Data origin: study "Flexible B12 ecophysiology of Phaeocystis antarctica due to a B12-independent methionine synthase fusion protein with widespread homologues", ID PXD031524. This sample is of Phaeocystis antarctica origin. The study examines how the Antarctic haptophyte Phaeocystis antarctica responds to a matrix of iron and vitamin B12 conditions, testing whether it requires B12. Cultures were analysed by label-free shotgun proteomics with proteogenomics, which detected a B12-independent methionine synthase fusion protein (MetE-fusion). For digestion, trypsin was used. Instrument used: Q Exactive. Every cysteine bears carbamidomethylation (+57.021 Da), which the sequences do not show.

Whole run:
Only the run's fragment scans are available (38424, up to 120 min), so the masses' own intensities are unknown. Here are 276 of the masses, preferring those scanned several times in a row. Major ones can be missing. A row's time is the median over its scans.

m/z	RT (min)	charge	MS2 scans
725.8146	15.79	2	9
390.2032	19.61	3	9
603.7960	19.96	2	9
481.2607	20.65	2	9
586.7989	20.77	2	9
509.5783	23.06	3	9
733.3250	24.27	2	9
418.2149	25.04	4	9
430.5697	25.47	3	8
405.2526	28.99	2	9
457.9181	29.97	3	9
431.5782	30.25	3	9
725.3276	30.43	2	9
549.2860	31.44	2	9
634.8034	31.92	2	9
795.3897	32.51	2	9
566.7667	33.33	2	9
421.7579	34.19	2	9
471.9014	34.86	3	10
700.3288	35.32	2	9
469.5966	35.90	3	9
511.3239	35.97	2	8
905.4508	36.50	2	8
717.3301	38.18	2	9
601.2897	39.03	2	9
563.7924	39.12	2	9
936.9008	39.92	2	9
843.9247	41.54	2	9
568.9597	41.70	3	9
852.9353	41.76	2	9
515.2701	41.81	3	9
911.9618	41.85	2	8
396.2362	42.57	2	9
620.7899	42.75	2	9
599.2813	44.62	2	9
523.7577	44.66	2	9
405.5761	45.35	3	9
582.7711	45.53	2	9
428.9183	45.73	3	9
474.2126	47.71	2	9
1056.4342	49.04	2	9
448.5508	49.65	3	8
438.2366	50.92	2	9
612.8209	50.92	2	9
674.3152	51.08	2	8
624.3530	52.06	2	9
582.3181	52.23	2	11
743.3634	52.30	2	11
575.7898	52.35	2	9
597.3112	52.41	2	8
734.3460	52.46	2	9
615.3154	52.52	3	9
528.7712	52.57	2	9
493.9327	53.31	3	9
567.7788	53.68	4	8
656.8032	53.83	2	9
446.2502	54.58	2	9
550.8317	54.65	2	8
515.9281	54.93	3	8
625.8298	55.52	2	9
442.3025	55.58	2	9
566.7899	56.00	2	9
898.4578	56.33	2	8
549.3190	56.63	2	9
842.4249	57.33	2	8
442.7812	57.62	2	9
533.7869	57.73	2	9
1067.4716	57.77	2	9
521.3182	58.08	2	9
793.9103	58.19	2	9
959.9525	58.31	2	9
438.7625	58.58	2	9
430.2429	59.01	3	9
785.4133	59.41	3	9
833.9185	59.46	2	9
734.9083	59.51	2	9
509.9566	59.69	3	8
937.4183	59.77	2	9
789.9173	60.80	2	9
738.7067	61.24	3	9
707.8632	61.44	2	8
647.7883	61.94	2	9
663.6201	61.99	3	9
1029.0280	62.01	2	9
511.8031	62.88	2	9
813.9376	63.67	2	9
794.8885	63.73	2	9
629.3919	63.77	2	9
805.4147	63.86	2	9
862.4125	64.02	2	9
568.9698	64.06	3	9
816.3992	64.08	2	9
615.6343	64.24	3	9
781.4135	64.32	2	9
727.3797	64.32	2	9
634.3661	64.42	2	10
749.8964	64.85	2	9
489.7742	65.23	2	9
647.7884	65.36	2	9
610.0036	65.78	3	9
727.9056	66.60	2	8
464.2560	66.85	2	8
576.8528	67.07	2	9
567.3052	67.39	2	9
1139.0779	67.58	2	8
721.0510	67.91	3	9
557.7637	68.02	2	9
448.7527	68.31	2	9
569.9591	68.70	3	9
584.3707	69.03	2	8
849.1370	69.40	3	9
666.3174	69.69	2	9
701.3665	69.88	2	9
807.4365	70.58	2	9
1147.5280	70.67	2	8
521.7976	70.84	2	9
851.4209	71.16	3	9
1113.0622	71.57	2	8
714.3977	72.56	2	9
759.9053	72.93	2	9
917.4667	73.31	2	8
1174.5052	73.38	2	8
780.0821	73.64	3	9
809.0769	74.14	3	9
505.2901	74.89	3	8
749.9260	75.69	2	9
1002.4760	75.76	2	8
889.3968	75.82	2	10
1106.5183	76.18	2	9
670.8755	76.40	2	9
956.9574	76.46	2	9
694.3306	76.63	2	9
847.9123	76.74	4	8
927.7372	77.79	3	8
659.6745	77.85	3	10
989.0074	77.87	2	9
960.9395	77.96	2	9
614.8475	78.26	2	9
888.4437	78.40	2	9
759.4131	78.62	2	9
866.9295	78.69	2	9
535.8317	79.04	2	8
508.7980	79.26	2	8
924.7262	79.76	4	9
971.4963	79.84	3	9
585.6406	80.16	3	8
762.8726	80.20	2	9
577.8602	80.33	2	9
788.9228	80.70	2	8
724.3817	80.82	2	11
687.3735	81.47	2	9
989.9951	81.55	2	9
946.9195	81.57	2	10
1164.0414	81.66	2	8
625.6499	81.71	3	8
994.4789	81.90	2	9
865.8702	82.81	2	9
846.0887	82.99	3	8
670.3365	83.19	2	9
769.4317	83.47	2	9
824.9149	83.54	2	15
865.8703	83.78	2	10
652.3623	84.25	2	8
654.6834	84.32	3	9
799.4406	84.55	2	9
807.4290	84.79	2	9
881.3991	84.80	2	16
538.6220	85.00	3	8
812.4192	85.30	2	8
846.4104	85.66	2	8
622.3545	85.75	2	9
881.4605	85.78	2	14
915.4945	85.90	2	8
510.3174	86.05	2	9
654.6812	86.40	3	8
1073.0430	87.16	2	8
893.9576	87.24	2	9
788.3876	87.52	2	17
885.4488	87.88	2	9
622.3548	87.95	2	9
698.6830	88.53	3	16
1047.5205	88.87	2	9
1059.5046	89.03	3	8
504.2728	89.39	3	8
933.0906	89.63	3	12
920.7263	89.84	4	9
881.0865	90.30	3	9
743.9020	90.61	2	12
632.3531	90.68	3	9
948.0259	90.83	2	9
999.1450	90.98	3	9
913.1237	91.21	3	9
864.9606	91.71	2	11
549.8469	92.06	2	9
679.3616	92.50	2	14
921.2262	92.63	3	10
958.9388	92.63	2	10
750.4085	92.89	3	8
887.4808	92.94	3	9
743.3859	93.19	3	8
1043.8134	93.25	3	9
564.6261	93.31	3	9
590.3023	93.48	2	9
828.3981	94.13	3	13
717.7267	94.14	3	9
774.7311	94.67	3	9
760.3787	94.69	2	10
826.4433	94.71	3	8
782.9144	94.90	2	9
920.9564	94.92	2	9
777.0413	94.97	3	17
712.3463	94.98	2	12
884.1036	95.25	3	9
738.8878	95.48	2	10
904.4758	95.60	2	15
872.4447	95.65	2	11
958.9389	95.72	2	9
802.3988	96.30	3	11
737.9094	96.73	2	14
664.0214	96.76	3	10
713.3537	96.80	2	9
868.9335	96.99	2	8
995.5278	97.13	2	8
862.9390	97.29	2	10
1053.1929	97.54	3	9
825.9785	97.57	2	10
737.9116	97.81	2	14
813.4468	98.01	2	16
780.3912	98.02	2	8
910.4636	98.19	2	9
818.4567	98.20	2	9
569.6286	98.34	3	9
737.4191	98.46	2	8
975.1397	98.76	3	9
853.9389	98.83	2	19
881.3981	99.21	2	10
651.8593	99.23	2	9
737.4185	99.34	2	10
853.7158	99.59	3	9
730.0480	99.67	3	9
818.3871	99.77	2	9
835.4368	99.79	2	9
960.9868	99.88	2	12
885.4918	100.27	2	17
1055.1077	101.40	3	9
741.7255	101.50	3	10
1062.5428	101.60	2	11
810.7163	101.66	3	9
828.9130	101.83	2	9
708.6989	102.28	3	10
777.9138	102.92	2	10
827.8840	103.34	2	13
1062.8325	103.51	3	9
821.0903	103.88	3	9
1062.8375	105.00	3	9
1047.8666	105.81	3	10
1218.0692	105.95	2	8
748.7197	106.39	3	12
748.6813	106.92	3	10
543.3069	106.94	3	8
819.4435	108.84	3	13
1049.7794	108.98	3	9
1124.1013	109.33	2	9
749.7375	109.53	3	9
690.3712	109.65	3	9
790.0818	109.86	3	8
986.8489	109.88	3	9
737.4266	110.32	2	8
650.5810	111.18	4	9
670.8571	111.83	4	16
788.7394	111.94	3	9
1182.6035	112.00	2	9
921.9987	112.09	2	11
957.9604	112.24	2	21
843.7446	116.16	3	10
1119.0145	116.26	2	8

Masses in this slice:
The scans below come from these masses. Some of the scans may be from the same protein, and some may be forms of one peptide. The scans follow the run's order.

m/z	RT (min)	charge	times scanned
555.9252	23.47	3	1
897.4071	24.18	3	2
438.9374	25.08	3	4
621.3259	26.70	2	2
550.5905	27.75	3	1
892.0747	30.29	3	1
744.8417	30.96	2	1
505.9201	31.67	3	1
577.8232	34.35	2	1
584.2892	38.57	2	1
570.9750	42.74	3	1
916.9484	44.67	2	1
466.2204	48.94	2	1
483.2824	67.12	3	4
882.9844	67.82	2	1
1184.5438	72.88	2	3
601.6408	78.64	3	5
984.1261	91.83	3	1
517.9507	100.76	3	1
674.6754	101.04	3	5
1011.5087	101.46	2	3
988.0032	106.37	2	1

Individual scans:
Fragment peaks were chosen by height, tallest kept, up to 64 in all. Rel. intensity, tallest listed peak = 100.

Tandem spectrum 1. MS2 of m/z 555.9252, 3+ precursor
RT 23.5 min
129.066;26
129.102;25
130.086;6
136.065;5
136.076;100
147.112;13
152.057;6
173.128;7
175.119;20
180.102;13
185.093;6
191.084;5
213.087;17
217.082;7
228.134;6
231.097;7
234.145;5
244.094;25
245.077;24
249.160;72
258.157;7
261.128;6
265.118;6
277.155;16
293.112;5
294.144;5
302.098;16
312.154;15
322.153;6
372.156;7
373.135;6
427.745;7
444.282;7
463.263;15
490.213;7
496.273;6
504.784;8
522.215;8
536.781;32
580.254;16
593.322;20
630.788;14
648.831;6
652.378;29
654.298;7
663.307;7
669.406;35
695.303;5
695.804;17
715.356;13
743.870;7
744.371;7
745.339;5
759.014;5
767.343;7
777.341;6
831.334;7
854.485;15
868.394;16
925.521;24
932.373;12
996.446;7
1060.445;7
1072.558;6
Best candidate: LYETVQTNHEEM[+15.9949]R (prob. 90%)
Source protein: KIF-binding protein (PANT1444_LOCUS9557, A0A7S0EKB2)
Peak annotations: y1 = 175.119, y2 = 322.153, y6 = 831.334, y7 = 932.373, y8 = 1060.445, y9^2 = 580.254, y10^2 = 630.788, y11^2 = 695.303, b2 = 277.155, y2-CH4SO = 258.157, y6-CH4SO = 767.343, y7-CH4SO = 868.394, y8-CH4SO = 996.446, y8-NH3^2 = 522.215, y11-CH4SO^2 = 663.307, a2 = 249.160, Y immonium = 136.076

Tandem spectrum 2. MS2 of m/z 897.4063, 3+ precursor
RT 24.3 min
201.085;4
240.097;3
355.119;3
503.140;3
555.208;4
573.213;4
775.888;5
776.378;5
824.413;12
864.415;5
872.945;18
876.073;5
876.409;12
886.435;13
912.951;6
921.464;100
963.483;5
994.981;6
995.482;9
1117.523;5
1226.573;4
Best candidate: AEEQDEM[+15.9949]PPPPARPNEPAAQSQER (prob. 90%)
Source protein: Protein kinase domain-containing protein (PANT1444_LOCUS2802, A0A7S0E329)
Peak annotations: y8 = 886.435, y11 = 1226.573, y14^2 = 775.888, y15^2 = 824.413, y16^2 = 872.945, y17^2 = 921.464, y18^2 = 994.981, b2 = 201.085, b5 = 573.213, y17-NH3^2 = 912.951, b5-H2O = 555.208, parent-CH4SO^3 = 876.073, parent-CH4SO^3 13C = 876.409, y18^2 13C = 995.482

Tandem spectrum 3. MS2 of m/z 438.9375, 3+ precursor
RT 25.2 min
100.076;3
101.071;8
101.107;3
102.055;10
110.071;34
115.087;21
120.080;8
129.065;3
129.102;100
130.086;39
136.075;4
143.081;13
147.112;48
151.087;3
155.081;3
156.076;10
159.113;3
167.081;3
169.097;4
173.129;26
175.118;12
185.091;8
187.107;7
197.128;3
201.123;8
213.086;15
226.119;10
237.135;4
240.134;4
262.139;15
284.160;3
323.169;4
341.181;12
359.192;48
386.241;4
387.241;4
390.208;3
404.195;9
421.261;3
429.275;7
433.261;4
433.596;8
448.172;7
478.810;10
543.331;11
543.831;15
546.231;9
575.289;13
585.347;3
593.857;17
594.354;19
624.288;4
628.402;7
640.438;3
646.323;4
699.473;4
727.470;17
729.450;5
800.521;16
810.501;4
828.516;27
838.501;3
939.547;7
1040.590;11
Best candidate: no reliable match

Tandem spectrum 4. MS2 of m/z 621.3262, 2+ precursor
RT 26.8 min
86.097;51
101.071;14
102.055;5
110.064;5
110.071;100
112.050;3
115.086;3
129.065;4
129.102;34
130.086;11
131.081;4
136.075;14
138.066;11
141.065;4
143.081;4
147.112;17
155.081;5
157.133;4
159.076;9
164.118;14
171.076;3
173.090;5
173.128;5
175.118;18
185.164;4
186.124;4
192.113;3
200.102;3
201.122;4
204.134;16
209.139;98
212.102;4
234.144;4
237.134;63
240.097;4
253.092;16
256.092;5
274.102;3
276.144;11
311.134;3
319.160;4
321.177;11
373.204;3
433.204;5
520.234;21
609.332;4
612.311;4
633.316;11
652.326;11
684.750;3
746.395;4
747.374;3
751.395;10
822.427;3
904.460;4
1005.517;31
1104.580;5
Best candidate: HVTSALLSNDGK (prob. 99%)
Source protein: Peptidase M41 FtsH extracellular domain-containing protein (PANT1444_LOCUS8038, A0A6T7QYS5)
Peak annotations: y1 = 147.112, y2 = 204.134, y3 = 319.160, y4 = 433.204, y5 = 520.234, y6 = 633.316, y7 = 746.395, y10 = 1005.517, y11 = 1104.580, b2 = 237.134, b6 = 609.332, y1-H2O = 129.102, y1-NH3 = 130.086, y2-H2O = 186.124, a2 = 209.139, int(VT-CO) = 173.128, int(VT) = 201.122, int(TSAL) = 373.204, L/I immonium = 86.097, H immonium = 110.071
Looks chimeric with: GTDM[+15.9949]AVMTVSSK (2+), giving b2 = 159.076, y2 = 234.144, b3 = 274.102, y3 = 321.177, y6 = 652.326, y7 = 751.395

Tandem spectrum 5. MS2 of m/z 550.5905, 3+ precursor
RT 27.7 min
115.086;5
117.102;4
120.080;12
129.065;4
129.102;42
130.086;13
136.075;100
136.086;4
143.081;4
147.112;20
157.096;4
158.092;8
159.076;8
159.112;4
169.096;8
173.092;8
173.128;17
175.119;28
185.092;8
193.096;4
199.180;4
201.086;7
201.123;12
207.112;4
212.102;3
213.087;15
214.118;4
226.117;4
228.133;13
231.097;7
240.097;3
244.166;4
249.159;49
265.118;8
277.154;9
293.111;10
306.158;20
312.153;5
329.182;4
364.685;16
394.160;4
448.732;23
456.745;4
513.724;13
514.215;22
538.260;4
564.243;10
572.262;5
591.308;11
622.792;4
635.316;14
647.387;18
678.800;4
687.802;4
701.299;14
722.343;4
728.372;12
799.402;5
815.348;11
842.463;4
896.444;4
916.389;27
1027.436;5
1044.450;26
Relative to scan 1, this peptide measures about 16.00 Da lighter. Recurring here: scan 1's b2 and y1. Moved by the same mass, divided by the ion's charge: scan 1's y2 to 306.158, y6 to 815.348, y7 to 916.389, y8 to 1044.450, y9^2 to 572.262.
Best candidate: LYETVQTNHEEMR (prob. 99%)
Source protein: KIF-binding protein (PANT1444_LOCUS9557, A0A7S0EKB2)
Peak annotations: y1 = 175.119, y2 = 306.158, y4 = 564.243, y5 = 701.299, y6 = 815.348, y7 = 916.389, y8 = 1044.450, y9^2 = 572.262, y10^2 = 622.792, b2 = 277.154, y1-NH3 = 158.092, y8-H2O^2 = 513.724, y8-NH3^2 = 514.215, y11-NH3^2 = 678.800, a2 = 249.159, int(TV-CO) = 173.128, int(TV) = 201.123, int(ET-H2O) = 213.087, int(VQ) = 228.133, int(ET) = 231.097, int(YE-CO) = 265.118, int(YE) = 293.111, int(TVQ) = 329.182, int(YET) = 394.160, Y immonium = 136.075

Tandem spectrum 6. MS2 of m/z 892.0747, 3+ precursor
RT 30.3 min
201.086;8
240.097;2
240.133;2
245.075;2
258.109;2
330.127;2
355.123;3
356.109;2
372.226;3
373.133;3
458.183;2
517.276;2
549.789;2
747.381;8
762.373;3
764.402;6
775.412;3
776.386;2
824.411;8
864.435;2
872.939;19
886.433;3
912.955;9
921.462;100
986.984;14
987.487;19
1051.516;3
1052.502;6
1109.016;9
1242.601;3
Relative to scan 2, the neutral mass is about 15.99 Da lighter. The peaks in common include that scan's b2, y8, y15^2, y16^2 and y17^2. Shifted by that mass, divided by the ion's charge: scan 2's y18^2 to 986.984.
Best candidate: AEEQDEMPPPPARPNEPAAQSQER (prob. 90%)
Source protein: Protein kinase domain-containing protein (PANT1444_LOCUS2802, A0A7S0E329)
Peak annotations: y8 = 886.433, y15^2 = 824.411, y16^2 = 872.939, y17^2 = 921.462, y18^2 = 986.984, y20^2 = 1109.016, b2 = 201.086, b3 = 330.127, b4 = 458.183, y17-NH3^2 = 912.955, int(EQ-H2O) = 240.097, int(PAA) = 240.133, int(DE) = 245.075, int(EQ) = 258.109, int(EQD-H2O) = 355.123, int(EQD) = 373.133, y18^2 13C = 987.487

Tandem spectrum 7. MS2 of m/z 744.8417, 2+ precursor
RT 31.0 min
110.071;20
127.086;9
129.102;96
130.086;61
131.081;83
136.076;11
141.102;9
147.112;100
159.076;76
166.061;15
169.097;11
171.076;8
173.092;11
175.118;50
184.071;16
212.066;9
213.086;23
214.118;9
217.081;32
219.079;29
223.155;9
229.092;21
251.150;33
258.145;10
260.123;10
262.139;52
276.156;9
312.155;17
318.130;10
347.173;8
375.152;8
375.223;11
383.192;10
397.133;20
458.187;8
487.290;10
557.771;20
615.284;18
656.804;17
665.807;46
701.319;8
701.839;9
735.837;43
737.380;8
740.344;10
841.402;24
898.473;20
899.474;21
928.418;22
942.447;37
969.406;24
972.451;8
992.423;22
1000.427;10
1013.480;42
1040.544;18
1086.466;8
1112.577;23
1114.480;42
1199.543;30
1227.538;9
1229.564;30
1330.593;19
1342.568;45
Best candidate: unassigned

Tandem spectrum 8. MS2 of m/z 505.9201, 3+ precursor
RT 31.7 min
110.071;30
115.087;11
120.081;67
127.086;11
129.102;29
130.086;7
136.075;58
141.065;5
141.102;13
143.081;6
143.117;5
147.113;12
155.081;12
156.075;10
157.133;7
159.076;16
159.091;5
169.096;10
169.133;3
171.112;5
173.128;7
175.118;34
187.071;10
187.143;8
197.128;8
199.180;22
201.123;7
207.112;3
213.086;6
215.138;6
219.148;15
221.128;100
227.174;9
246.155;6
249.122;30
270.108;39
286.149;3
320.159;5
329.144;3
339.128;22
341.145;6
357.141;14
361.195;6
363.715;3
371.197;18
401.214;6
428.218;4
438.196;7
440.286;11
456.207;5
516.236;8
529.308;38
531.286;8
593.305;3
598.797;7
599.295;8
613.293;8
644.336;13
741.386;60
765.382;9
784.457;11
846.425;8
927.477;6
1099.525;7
Best candidate: TFAPGDSVPDERPK (prob. 99%)
Source protein: Uncharacterized protein (PANT1444_LOCUS10770, A0A7S0EMK1)
Peak annotations: y1 = 147.113, y4 = 529.308, y5 = 644.336, y6 = 741.386, y6^2 = 371.197, y10 = 1099.525, y11^2 = 598.797, b2 = 249.122, b3 = 320.159, y1-H2O = 129.102, y1-NH3 = 130.086, a2 = 221.128, int(PGD) = 270.108, int(APGD) = 341.145, int(PGDS) = 357.141, int(PGDSV) = 456.207, F immonium = 120.081, y11^2 13C = 599.295

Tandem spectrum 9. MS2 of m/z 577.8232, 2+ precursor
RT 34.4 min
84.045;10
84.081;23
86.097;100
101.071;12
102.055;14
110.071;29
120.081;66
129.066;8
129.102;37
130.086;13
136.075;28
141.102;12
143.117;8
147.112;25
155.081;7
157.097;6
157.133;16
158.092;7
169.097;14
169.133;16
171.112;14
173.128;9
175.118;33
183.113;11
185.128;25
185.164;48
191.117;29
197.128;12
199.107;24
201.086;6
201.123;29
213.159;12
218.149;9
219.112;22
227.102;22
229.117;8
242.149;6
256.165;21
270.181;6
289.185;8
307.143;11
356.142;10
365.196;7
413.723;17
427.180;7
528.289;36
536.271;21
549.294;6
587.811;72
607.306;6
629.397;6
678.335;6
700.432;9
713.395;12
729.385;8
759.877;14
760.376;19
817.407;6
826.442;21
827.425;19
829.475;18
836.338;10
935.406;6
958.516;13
Best candidate: VPEEALQVAAK (prob. 99%)
Source protein: Clathrin/coatomer adaptor adaptin-like N-terminal domain-containing protein (PANT1444_LOCUS17217, A0A7S0HW20)
Peak annotations: y1 = 147.112, y2 = 218.149, y3 = 289.185, y6 = 629.397, y7 = 700.432, y8 = 829.475, y9 = 958.516, y10^2 = 528.289, b2 = 197.128, y1-H2O = 129.102, y1-NH3 = 130.086, y2-NH3 = 201.123, a2 = 169.133, int(VAA) = 242.149, int(PEE) = 356.142, int(PEEA) = 427.180, E-H2O immonium = 84.045, K-NH3 immonium = 84.081, L/I immonium = 86.097, Q immonium = 101.071, E immonium = 102.055

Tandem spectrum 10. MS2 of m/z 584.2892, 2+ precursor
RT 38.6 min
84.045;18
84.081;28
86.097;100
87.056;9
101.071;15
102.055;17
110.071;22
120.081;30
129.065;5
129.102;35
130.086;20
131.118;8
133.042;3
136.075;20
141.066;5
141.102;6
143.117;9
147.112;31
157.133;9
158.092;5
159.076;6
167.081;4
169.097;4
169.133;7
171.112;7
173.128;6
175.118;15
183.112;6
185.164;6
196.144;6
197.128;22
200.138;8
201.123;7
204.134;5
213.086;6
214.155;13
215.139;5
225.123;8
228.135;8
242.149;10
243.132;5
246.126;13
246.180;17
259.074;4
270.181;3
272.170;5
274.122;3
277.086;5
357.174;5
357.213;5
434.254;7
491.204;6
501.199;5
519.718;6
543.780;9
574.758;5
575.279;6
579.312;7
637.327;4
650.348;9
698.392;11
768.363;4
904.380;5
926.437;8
Best candidate: QLEM[+15.9949]AGFEVK (prob. 99%)
Source protein: sphingolipid C(9)-methyltransferase (PANT1444_LOCUS6608, A0A7S0HJ48)
Peak annotations: y1 = 147.112, y2 = 246.180, y5 = 579.312, y6 = 650.348, b2 = 242.149, y1-H2O = 129.102, y1-NH3 = 130.086, y3-H2O = 357.213, b2-NH3 = 225.123, b4-NH3 = 501.199, b8-H2O = 904.380, a1 = 101.071, a2 = 214.155, parent-H2O^2 = 575.279, int(AG) = 129.065, int(LE-CO) = 215.139, int(LE) = 243.132, int(EM[+15.9949]-H2O) = 259.074, int(EM[+15.9949]) = 277.086, E-H2O immonium = 84.045, K-NH3 immonium = 84.081, L/I immonium = 86.097, E immonium = 102.055, F immonium = 120.081

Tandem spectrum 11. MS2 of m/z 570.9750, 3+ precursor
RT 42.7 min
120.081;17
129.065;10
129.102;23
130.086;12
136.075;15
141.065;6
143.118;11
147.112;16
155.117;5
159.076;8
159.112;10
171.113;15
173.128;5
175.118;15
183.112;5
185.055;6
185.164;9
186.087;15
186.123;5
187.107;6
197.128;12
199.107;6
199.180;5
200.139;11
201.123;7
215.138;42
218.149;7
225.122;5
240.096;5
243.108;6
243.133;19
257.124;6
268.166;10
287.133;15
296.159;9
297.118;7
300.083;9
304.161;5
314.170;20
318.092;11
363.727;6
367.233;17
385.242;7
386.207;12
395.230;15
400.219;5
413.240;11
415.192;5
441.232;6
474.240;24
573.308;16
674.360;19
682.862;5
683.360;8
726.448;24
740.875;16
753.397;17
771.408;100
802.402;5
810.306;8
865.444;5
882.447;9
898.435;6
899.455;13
Best candidate: ELAVITGQQPTVNNAR (prob. 99%)
Source protein: Ribosomal protein L5 (rpl5, G9FI73)
Peak annotations: y1 = 175.118, y4 = 474.240, y5 = 573.308, y6 = 674.360, y7 = 771.408, y7^2 = 386.207, b2 = 243.133, b3 = 314.170, b4 = 413.240, y7-H2O = 753.397, y8-NH3 = 882.447, y8-H2O^2 = 441.232, b2-H2O = 225.122, b3-H2O = 296.159, b4-H2O = 395.230, a2 = 215.138, a4 = 385.242, int(TG-H2O) = 141.065, int(AV-CO) = 143.118, int(TG) = 159.076, int(AV) = 171.113, int(TV-CO) = 173.128, int(TV-H2O) = 183.112, int(GQ) = 186.087, int(PT) = 199.107, int(TV) = 201.123, int(QQ) = 257.124, int(TGQ) = 287.133, int(ITGQ) = 400.219, int(TGQQ) = 415.192

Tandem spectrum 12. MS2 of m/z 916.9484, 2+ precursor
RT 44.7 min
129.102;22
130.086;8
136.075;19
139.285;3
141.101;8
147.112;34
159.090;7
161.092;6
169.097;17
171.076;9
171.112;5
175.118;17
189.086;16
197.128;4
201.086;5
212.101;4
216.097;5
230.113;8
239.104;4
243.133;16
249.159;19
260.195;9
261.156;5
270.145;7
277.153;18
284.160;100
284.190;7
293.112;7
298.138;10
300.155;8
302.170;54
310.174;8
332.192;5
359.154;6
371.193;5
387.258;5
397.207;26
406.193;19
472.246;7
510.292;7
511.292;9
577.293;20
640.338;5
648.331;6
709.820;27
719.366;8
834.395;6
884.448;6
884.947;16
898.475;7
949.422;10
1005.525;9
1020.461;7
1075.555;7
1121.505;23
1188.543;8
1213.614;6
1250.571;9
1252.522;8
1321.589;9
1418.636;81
Best candidate: TSLLPAETADDAASSANAK (prob. 99%)
Source protein: Anaphase-promoting complex subunit 4 WD40 domain-containing protein (PANT1444_LOCUS11316, A0A7S0EQ37)
Peak annotations: y1 = 147.112, y3 = 332.192, y6 = 577.293, y7 = 648.331, y8 = 719.366, y9 = 834.395, y10 = 949.422, y11 = 1020.461, y12 = 1121.505, y14 = 1321.589, y15 = 1418.636, y15^2 = 709.820, b2 = 189.086, b3 = 302.170, y1-H2O = 129.102, y1-NH3 = 130.086, y5-H2O = 472.246, b2-H2O = 171.076, b3-H2O = 284.160, a2 = 161.092, int(PA-CO) = 141.101, int(PA) = 169.097, int(AE) = 201.086, int(AAS-H2O) = 212.101, int(AAS) = 230.113, int(PAE) = 298.138

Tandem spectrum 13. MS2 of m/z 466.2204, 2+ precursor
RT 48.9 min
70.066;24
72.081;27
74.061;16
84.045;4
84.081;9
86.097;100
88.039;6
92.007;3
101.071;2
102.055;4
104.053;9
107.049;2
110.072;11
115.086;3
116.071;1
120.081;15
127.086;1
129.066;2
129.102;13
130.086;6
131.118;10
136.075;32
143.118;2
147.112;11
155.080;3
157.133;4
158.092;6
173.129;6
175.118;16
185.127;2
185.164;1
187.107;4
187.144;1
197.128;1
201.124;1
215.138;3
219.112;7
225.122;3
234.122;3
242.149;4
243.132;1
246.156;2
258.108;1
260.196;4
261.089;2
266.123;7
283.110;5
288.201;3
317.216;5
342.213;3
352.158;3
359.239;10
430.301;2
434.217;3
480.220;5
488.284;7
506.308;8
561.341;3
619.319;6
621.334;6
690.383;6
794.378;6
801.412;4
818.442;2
Best candidate: M[+15.9949]YDFLAR (prob. 99%)
Source protein: Ribosomal protein L5 (rpl5, G9FI73)
Peak annotations: y1 = 175.118, y2 = 246.156, y3 = 359.239, y4 = 506.308, y5 = 621.334, y1-NH3 = 158.092, y3-NH3 = 342.213, a2 = 283.110, parent-CH4SO^2 = 434.217, int(LA-CO) = 157.133, int(LA) = 185.127, L/I immonium = 86.097, D immonium = 88.039, M immonium = 104.053, F immonium = 120.081, Y immonium = 136.075

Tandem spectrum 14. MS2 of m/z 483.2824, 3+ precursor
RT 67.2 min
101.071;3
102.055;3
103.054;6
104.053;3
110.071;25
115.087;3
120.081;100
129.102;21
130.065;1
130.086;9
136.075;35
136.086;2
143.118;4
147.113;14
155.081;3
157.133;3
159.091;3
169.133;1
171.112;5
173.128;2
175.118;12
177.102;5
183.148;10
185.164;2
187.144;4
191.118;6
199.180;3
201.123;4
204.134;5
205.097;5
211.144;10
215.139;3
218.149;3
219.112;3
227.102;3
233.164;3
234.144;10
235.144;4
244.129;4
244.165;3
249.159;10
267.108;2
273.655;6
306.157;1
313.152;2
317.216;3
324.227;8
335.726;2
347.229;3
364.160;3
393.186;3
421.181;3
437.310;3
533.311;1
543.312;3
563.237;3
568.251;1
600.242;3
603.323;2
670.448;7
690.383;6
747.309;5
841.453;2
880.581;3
Best candidate: FGPEHPIPLIISK (prob. 99%)
Source protein: Pyruvate kinase (PANT1444_LOCUS19988, A0A7S0I343)
Peak annotations: y1 = 147.113, y2 = 234.144, y3 = 347.229, y6 = 670.448, y6^2 = 335.726, y8 = 880.581, b2 = 205.097, b5 = 568.251, y1-H2O = 129.102, y1-NH3 = 130.086, a2 = 177.102, int(GP) = 155.081, int(IS-CO) = 173.128, int(PI-CO) = 183.148, int(IS) = 201.123, int(PI) = 211.144, int(PE) = 227.102, int(EH) = 267.108, int(IPL) = 324.227, int(PEH) = 364.160, int(GPEH) = 421.181, int(IPLI) = 437.310, E immonium = 102.055, H immonium = 110.071, F immonium = 120.081

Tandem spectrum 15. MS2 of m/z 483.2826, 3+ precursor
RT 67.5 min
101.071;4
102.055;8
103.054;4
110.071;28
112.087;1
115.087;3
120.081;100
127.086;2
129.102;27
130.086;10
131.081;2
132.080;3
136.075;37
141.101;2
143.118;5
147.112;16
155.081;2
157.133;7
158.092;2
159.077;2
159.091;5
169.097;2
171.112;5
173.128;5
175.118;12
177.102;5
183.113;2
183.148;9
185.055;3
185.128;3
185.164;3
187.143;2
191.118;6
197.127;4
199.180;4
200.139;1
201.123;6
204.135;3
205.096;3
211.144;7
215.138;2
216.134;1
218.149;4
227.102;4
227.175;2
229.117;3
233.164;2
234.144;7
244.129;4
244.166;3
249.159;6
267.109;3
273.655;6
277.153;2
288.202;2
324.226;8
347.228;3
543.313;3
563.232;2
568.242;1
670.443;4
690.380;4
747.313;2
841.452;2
The same precursor as scan 14 and at about the same time. Shared peaks include scan 14's b2, y1, y2, y3 and y6.
Best candidate: FGPEHPIPLIISK (prob. 99%)
Source protein: Pyruvate kinase (PANT1444_LOCUS19988, A0A7S0I343)
Peak annotations: y1 = 147.112, y2 = 234.144, y3 = 347.228, y6 = 670.443, b2 = 205.096, y1-H2O = 129.102, y1-NH3 = 130.086, y2-H2O = 216.134, a2 = 177.102, int(GP-CO) = 127.086, int(GP) = 155.081, int(IS-CO) = 173.128, int(IS-H2O) = 183.113, int(PI-CO) = 183.148, int(LI-CO) = 199.180, int(IS) = 201.123, int(PI) = 211.144, int(PE) = 227.102, int(LI) = 227.175, int(EH) = 267.109, int(IPL) = 324.226, E immonium = 102.055, H immonium = 110.071, F immonium = 120.081

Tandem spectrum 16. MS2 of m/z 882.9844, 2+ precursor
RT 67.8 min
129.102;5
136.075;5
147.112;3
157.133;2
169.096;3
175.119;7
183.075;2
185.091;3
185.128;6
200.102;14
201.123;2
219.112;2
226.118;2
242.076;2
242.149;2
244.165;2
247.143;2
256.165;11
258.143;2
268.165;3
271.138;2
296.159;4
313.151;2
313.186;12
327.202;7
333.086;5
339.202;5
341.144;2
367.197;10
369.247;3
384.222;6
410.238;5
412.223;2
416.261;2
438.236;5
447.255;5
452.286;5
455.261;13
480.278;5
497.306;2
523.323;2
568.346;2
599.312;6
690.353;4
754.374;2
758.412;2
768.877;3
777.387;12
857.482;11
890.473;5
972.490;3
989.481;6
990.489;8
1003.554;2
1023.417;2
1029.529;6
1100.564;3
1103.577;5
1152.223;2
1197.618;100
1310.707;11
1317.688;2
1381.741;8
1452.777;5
Best candidate: AQLAALPAGDVAAAELQR (prob. 99%)
Source protein: Ubiquitin carboxyl-terminal hydrolase (PANT1444_LOCUS3890, A0A7S0E4U7)
Peak annotations: y1 = 175.119, y3 = 416.261, y7 = 758.412, y8 = 857.482, y10 = 1029.529, y11 = 1100.564, y12 = 1197.618, y12^2 = 599.312, y13 = 1310.707, y14 = 1381.741, y15 = 1452.777, b2 = 200.102, b3 = 313.186, b4 = 384.222, b5 = 455.261, b6 = 568.346, b2-NH3 = 183.075, b3-NH3 = 296.159, b4-NH3 = 367.197, b5-NH3 = 438.236, b10-H2O = 890.473, int(LA-CO) = 157.133, int(PA) = 169.096, int(LA) = 185.128, int(PAG) = 226.118, int(QL) = 242.149, int(LAA) = 256.165, int(LPAG) = 339.202, int(PAGD) = 341.144, int(LAAL) = 369.247

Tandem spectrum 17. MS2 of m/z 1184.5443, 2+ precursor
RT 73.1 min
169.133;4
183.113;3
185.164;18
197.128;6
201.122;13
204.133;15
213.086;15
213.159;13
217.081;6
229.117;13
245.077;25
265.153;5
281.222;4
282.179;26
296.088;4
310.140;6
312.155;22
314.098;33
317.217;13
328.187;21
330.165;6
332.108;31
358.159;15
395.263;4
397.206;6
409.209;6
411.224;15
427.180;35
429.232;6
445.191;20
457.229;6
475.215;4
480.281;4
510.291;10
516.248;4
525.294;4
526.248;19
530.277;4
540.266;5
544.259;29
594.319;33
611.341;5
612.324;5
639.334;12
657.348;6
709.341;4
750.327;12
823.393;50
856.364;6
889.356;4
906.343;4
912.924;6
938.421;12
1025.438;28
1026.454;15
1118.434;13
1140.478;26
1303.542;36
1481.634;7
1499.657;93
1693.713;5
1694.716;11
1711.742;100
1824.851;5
Best candidate: VLDESLPDPVYDSDGGDGGYLGK (prob. 99%)
Source protein: Uncharacterized protein (PANT1444_LOCUS20483, A0A7S0I4K4)
Peak annotations: y2 = 204.133, y3 = 317.217, y4 = 480.281, y6 = 594.319, y7 = 709.341, y9 = 823.393, y10 = 938.421, y11 = 1025.438, y12 = 1140.478, y13 = 1303.542, y15 = 1499.657, y15^2 = 750.327, y17 = 1711.742, y17^2 = 856.364, y18 = 1824.851, y18^2 = 912.924, b2 = 213.159, b3 = 328.187, b4 = 457.229, b5 = 544.259, b6 = 657.348, y15-H2O = 1481.634, y17-H2O = 1693.713, y17-NH3 = 1694.716, b5-H2O = 526.248, b6-H2O = 639.334, a2 = 185.164, a4 = 429.232, int(PV-CO) = 169.133, int(SL-H2O) = 183.113, int(PV) = 197.128, int(SL) = 201.122, int(PD) = 213.086, int(ES) = 217.081, int(LD) = 229.117, int(DE) = 245.077, int(PDP) = 310.140, int(DPV) = 312.155, int(DES-H2O) = 314.098, int(ESL) = 330.165, int(DES) = 332.108, int(LDE) = 358.159, int(PDPV) = 409.209, int(LDES) = 445.191, int(DPVY) = 475.215

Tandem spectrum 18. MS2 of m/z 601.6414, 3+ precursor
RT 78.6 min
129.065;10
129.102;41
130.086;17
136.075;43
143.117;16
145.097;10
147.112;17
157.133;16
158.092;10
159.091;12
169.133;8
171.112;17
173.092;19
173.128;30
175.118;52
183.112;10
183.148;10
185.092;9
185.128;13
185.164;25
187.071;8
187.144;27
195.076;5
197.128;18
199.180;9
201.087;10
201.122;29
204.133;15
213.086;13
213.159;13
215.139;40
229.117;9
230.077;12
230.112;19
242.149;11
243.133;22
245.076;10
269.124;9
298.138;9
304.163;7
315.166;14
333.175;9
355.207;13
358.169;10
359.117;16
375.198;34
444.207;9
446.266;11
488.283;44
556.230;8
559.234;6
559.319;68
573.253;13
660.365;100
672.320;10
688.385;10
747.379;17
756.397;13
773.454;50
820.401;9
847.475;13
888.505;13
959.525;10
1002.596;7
Best candidate: LTNDEVETQLTALAER (prob. 99%)
Source protein: Proteasome subunit alpha type (PANT1444_LOCUS21007, A0A7S0I597)
Peak annotations: y1 = 175.118, y2 = 304.163, y3 = 375.198, y4 = 488.283, y5 = 559.319, y6 = 660.365, y7 = 773.454, b2 = 215.139, b4 = 444.207, b5 = 573.253, b6 = 672.320, y1-NH3 = 158.092, y3-NH3 = 358.169, b2-H2O = 197.128, b5-NH3 = 556.230, a2 = 187.144, int(TA-CO) = 145.097, int(AL-CO) = 157.133, int(TA) = 173.092, int(AL) = 185.128, int(AE) = 201.087, int(EV-CO) = 201.122, int(EV) = 229.117, int(ND) = 230.077, int(TQ) = 230.112, int(QL) = 242.149, int(DE) = 245.076, int(NDE) = 359.117

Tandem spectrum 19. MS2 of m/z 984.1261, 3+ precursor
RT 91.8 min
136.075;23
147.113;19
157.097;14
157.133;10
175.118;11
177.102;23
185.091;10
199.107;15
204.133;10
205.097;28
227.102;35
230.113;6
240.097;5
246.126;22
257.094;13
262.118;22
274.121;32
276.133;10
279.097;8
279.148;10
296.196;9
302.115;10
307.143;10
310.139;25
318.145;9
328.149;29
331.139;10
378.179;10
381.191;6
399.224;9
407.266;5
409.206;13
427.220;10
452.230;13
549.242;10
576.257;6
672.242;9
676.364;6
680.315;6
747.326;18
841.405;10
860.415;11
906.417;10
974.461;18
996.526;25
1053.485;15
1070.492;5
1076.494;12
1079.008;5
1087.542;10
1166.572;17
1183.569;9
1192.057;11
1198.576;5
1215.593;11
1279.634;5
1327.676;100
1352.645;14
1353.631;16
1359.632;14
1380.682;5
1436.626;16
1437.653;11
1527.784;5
Best candidate: GFGFASPETGGDDIFVHQLNLGNNEEGK picked at isotope +1 (prob. 90%)
Source protein: CSD domain-containing protein (PANT1444_LOCUS10800, A0A7S0ERE0)
Peak annotations: y1 = 147.113, y2 = 204.133, y5 = 576.257, y7 = 747.326, y8 = 860.415, y9 = 974.461, y10 = 1087.542, y11 = 1215.593, y12 = 1352.645, y20^2 = 1079.008, y22^2 = 1192.057, b2 = 205.097, b3 = 262.118, y11-NH3 = 1198.576, y27-H2O^2 = 1437.653, b6-H2O = 549.242, a2 = 177.102, int(GFA) = 276.133, int(PET-H2O) = 310.139, int(PET) = 328.149

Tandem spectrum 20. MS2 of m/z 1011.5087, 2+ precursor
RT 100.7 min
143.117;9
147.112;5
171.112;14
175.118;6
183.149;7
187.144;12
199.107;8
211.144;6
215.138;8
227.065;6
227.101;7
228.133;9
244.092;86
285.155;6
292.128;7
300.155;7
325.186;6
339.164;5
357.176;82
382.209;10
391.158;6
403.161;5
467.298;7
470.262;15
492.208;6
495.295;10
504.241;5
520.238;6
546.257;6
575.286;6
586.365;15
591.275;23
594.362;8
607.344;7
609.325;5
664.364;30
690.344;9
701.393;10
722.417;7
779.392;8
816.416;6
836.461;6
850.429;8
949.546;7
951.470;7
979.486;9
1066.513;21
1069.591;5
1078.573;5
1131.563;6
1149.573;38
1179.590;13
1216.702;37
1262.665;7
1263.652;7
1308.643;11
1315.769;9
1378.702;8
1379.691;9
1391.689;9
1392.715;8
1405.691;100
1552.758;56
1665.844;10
Best candidate: DQLIFPEISYDDVAQLR (prob. 99%)
Source protein: Ribosomal protein L5 (rpl5, G9FI73)
Peak annotations: y1 = 175.118, y5 = 586.365, y6 = 701.393, y7 = 816.416, y8 = 979.486, y9 = 1066.513, y10 = 1179.590, y11 = 1308.643, y12 = 1405.691, y13 = 1552.758, y14 = 1665.844, b2 = 244.092, b3 = 357.176, b4 = 470.262, b2-NH3 = 227.065, b3-H2O = 339.164, int(VA-CO) = 143.117, int(VA) = 171.112, int(PE-CO) = 199.107, int(PE) = 227.101

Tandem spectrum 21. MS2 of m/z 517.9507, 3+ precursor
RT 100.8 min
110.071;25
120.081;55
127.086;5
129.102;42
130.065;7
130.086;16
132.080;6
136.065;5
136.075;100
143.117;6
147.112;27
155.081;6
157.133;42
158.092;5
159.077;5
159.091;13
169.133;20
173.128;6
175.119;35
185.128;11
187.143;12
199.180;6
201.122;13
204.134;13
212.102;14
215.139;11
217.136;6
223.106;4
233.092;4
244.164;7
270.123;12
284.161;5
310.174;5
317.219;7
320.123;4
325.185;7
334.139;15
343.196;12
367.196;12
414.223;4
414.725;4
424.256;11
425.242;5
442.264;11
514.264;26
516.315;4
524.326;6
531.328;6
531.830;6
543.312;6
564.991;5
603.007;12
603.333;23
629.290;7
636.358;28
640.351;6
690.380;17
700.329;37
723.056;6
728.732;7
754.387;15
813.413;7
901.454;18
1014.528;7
Best candidate: QTIVPSLIADFGYK (prob. 99%)
Source protein: Ribosomal protein L5 (rpl5, G9FI73)
Peak annotations: y1 = 147.112, y2 = 310.174, y3 = 367.196, y4 = 514.264, y5 = 629.290, y6 = 700.329, y7 = 813.413, b3 = 343.196, b4 = 442.264, y1-H2O = 129.102, y1-NH3 = 130.086, b2-H2O = 212.102, b3-H2O = 325.185, b4-H2O = 424.256, b4-NH3 = 425.242, int(VPS) = 284.161, int(DFG) = 320.123, int(ADF) = 334.139, F immonium = 120.081, Y immonium = 136.075

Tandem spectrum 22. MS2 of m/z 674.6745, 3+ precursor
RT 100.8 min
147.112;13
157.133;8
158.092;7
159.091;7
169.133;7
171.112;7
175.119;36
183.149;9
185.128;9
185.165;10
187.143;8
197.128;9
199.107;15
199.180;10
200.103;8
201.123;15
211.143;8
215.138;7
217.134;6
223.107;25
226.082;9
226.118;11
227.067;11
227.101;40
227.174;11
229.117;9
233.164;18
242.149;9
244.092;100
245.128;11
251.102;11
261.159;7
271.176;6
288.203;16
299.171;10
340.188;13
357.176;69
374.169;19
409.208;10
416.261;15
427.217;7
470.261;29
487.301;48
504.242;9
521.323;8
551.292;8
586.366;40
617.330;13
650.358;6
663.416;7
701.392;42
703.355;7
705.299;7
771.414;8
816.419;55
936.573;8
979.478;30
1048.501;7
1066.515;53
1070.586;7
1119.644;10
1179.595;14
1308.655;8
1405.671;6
The same neutral mass as scan 20, in a different charge state and at about the same time. The peaks in common include scan 20's b4, y1, y5, y6, y7, y8, y9 and y10.
Best candidate: DQLIFPEISYDDVAQLR (prob. 99%)
Source protein: Ribosomal protein L5 (rpl5, G9FI73)
Peak annotations: y1 = 175.119, y2 = 288.203, y3 = 416.261, y4 = 487.301, y5 = 586.366, y6 = 701.392, y7 = 816.419, y8 = 979.478, y9 = 1066.515, y10 = 1179.595, y12^2 = 703.355, b2 = 244.092, b3 = 357.176, b4 = 470.261, b5 = 617.330, y1-NH3 = 158.092, y2-NH3 = 271.176, y9-H2O = 1048.501, b2-H2O = 226.082, b2-NH3 = 227.067, int(VA) = 171.112, int(PE-CO) = 199.107, int(LI-CO) = 199.180, int(AQ) = 200.103, int(IS) = 201.123, int(FP-CO) = 217.134, int(SY-CO) = 223.107, int(PE) = 227.101, int(LI) = 227.174, int(IF-CO) = 233.164, int(QL) = 242.149, int(FP) = 245.128, int(SY) = 251.102, int(IF) = 261.159, int(VAQ) = 299.171, int(PEI) = 340.188, int(FPE) = 374.169, int(PEIS) = 427.217

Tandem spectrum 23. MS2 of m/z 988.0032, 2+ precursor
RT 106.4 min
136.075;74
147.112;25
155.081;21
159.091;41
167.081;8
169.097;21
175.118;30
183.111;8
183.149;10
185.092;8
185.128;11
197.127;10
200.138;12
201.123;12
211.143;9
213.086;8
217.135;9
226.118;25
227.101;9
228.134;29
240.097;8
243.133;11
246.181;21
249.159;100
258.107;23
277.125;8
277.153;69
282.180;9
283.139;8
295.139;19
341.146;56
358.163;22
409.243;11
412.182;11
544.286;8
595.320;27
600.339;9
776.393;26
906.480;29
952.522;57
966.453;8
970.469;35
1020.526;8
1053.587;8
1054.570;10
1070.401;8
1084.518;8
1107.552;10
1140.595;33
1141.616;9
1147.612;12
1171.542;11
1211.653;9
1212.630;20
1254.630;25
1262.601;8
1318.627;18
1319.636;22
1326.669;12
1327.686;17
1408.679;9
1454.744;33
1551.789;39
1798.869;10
Best candidate: YIFPGADASTPLFWYVK (prob. 99%)
Source protein: sphingolipid C(9)-methyltransferase (PANT1444_LOCUS6608, A0A7S0HJ48)
Peak annotations: y1 = 147.112, y2 = 246.181, y3 = 409.243, y4 = 595.320, y7 = 952.522, y8 = 1053.587, y9 = 1140.595, y10 = 1211.653, y11 = 1326.669, y13 = 1454.744, y14 = 1551.789, y14^2 = 776.393, y16^2 = 906.480, b2 = 277.153, a2 = 249.159, int(PG) = 155.081, int(PL-CO) = 183.149, int(PL) = 211.143, int(PGA) = 226.118, int(ADA) = 258.107, int(PGAD) = 341.146, int(PGADA) = 412.182, int(PLFW) = 544.286, Y immonium = 136.075, W immonium = 159.091

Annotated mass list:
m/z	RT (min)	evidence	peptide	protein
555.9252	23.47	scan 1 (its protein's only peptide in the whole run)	LYETVQTNHEEM[+15.9949]R	KIF-binding protein (A0A7S0EKB2) (rests on one peptide)
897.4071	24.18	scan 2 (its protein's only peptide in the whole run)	AEEQDEM[+15.9949]PPPPARPNEPAAQSQER	Protein kinase domain-containing protein (A0A7S0E329) (rests on one peptide)
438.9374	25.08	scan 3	unassigned	-
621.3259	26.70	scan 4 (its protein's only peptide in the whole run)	HVTSALLSNDGK	Peptidase M41 FtsH extracellular domain-containing protein (A0A6T7QYS5) (rests on one peptide)
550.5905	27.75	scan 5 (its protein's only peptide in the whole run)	LYETVQTNHEEMR	KIF-binding protein (A0A7S0EKB2) (rests on one peptide)
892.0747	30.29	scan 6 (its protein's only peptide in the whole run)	AEEQDEMPPPPARPNEPAAQSQER	Protein kinase domain-containing protein (A0A7S0E329) (rests on one peptide)
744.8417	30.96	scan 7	unassigned	-
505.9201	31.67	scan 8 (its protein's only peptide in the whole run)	TFAPGDSVPDERPK	Uncharacterized protein (A0A7S0EMK1) (rests on one peptide)
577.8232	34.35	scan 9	VPEEALQVAAK	Clathrin/coatomer adaptor adaptin-like N-terminal domain-containing protein (A0A7S0HW20)
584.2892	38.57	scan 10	QLEM[+15.9949]AGFEVK	sphingolipid C(9)-methyltransferase (A0A7S0HJ48)
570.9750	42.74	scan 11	ELAVITGQQPTVNNAR	rpl5
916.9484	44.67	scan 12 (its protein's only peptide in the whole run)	TSLLPAETADDAASSANAK	Anaphase-promoting complex subunit 4 WD40 domain-containing protein (A0A7S0EQ37) (rests on one peptide)
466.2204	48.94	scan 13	M[+15.9949]YDFLAR	rpl5
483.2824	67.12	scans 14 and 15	FGPEHPIPLIISK	Pyruvate kinase (A0A7S0I343)
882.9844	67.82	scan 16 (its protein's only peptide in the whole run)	AQLAALPAGDVAAAELQR	Ubiquitin carboxyl-terminal hydrolase (A0A7S0E4U7) (rests on one peptide)
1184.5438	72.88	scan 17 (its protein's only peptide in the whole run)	VLDESLPDPVYDSDGGDGGYLGK	Uncharacterized protein (A0A7S0I4K4) (rests on one peptide)
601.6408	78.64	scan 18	LTNDEVETQLTALAER	Proteasome subunit alpha type (A0A7S0I597)
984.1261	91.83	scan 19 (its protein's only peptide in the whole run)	GFGFASPETGGDDIFVHQLNLGNNEEGK picked at isotope +1	CSD domain-containing protein (A0A7S0ERE0) (rests on one peptide)
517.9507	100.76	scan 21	QTIVPSLIADFGYK	rpl5
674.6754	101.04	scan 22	DQLIFPEISYDDVAQLR	rpl5
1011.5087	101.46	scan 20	DQLIFPEISYDDVAQLR	rpl5
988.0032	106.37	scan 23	YIFPGADASTPLFWYVK	sphingolipid C(9)-methyltransferase (A0A7S0HJ48)

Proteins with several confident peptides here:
- Scans 10 and 23: 2 peptides of sphingolipid C(9)-methyltransferase (PANT1444_LOCUS6608, A0A7S0HJ48). These scans cover residues 371-397 of its 510 residues.
- Scans 11, 13, 20, 21 and 22: 4 peptides of Ribosomal protein L5 (rpl5, G9FI73). These scans cover residues 11-24, 57-72, 97-103 and 135-151 of its 181 residues.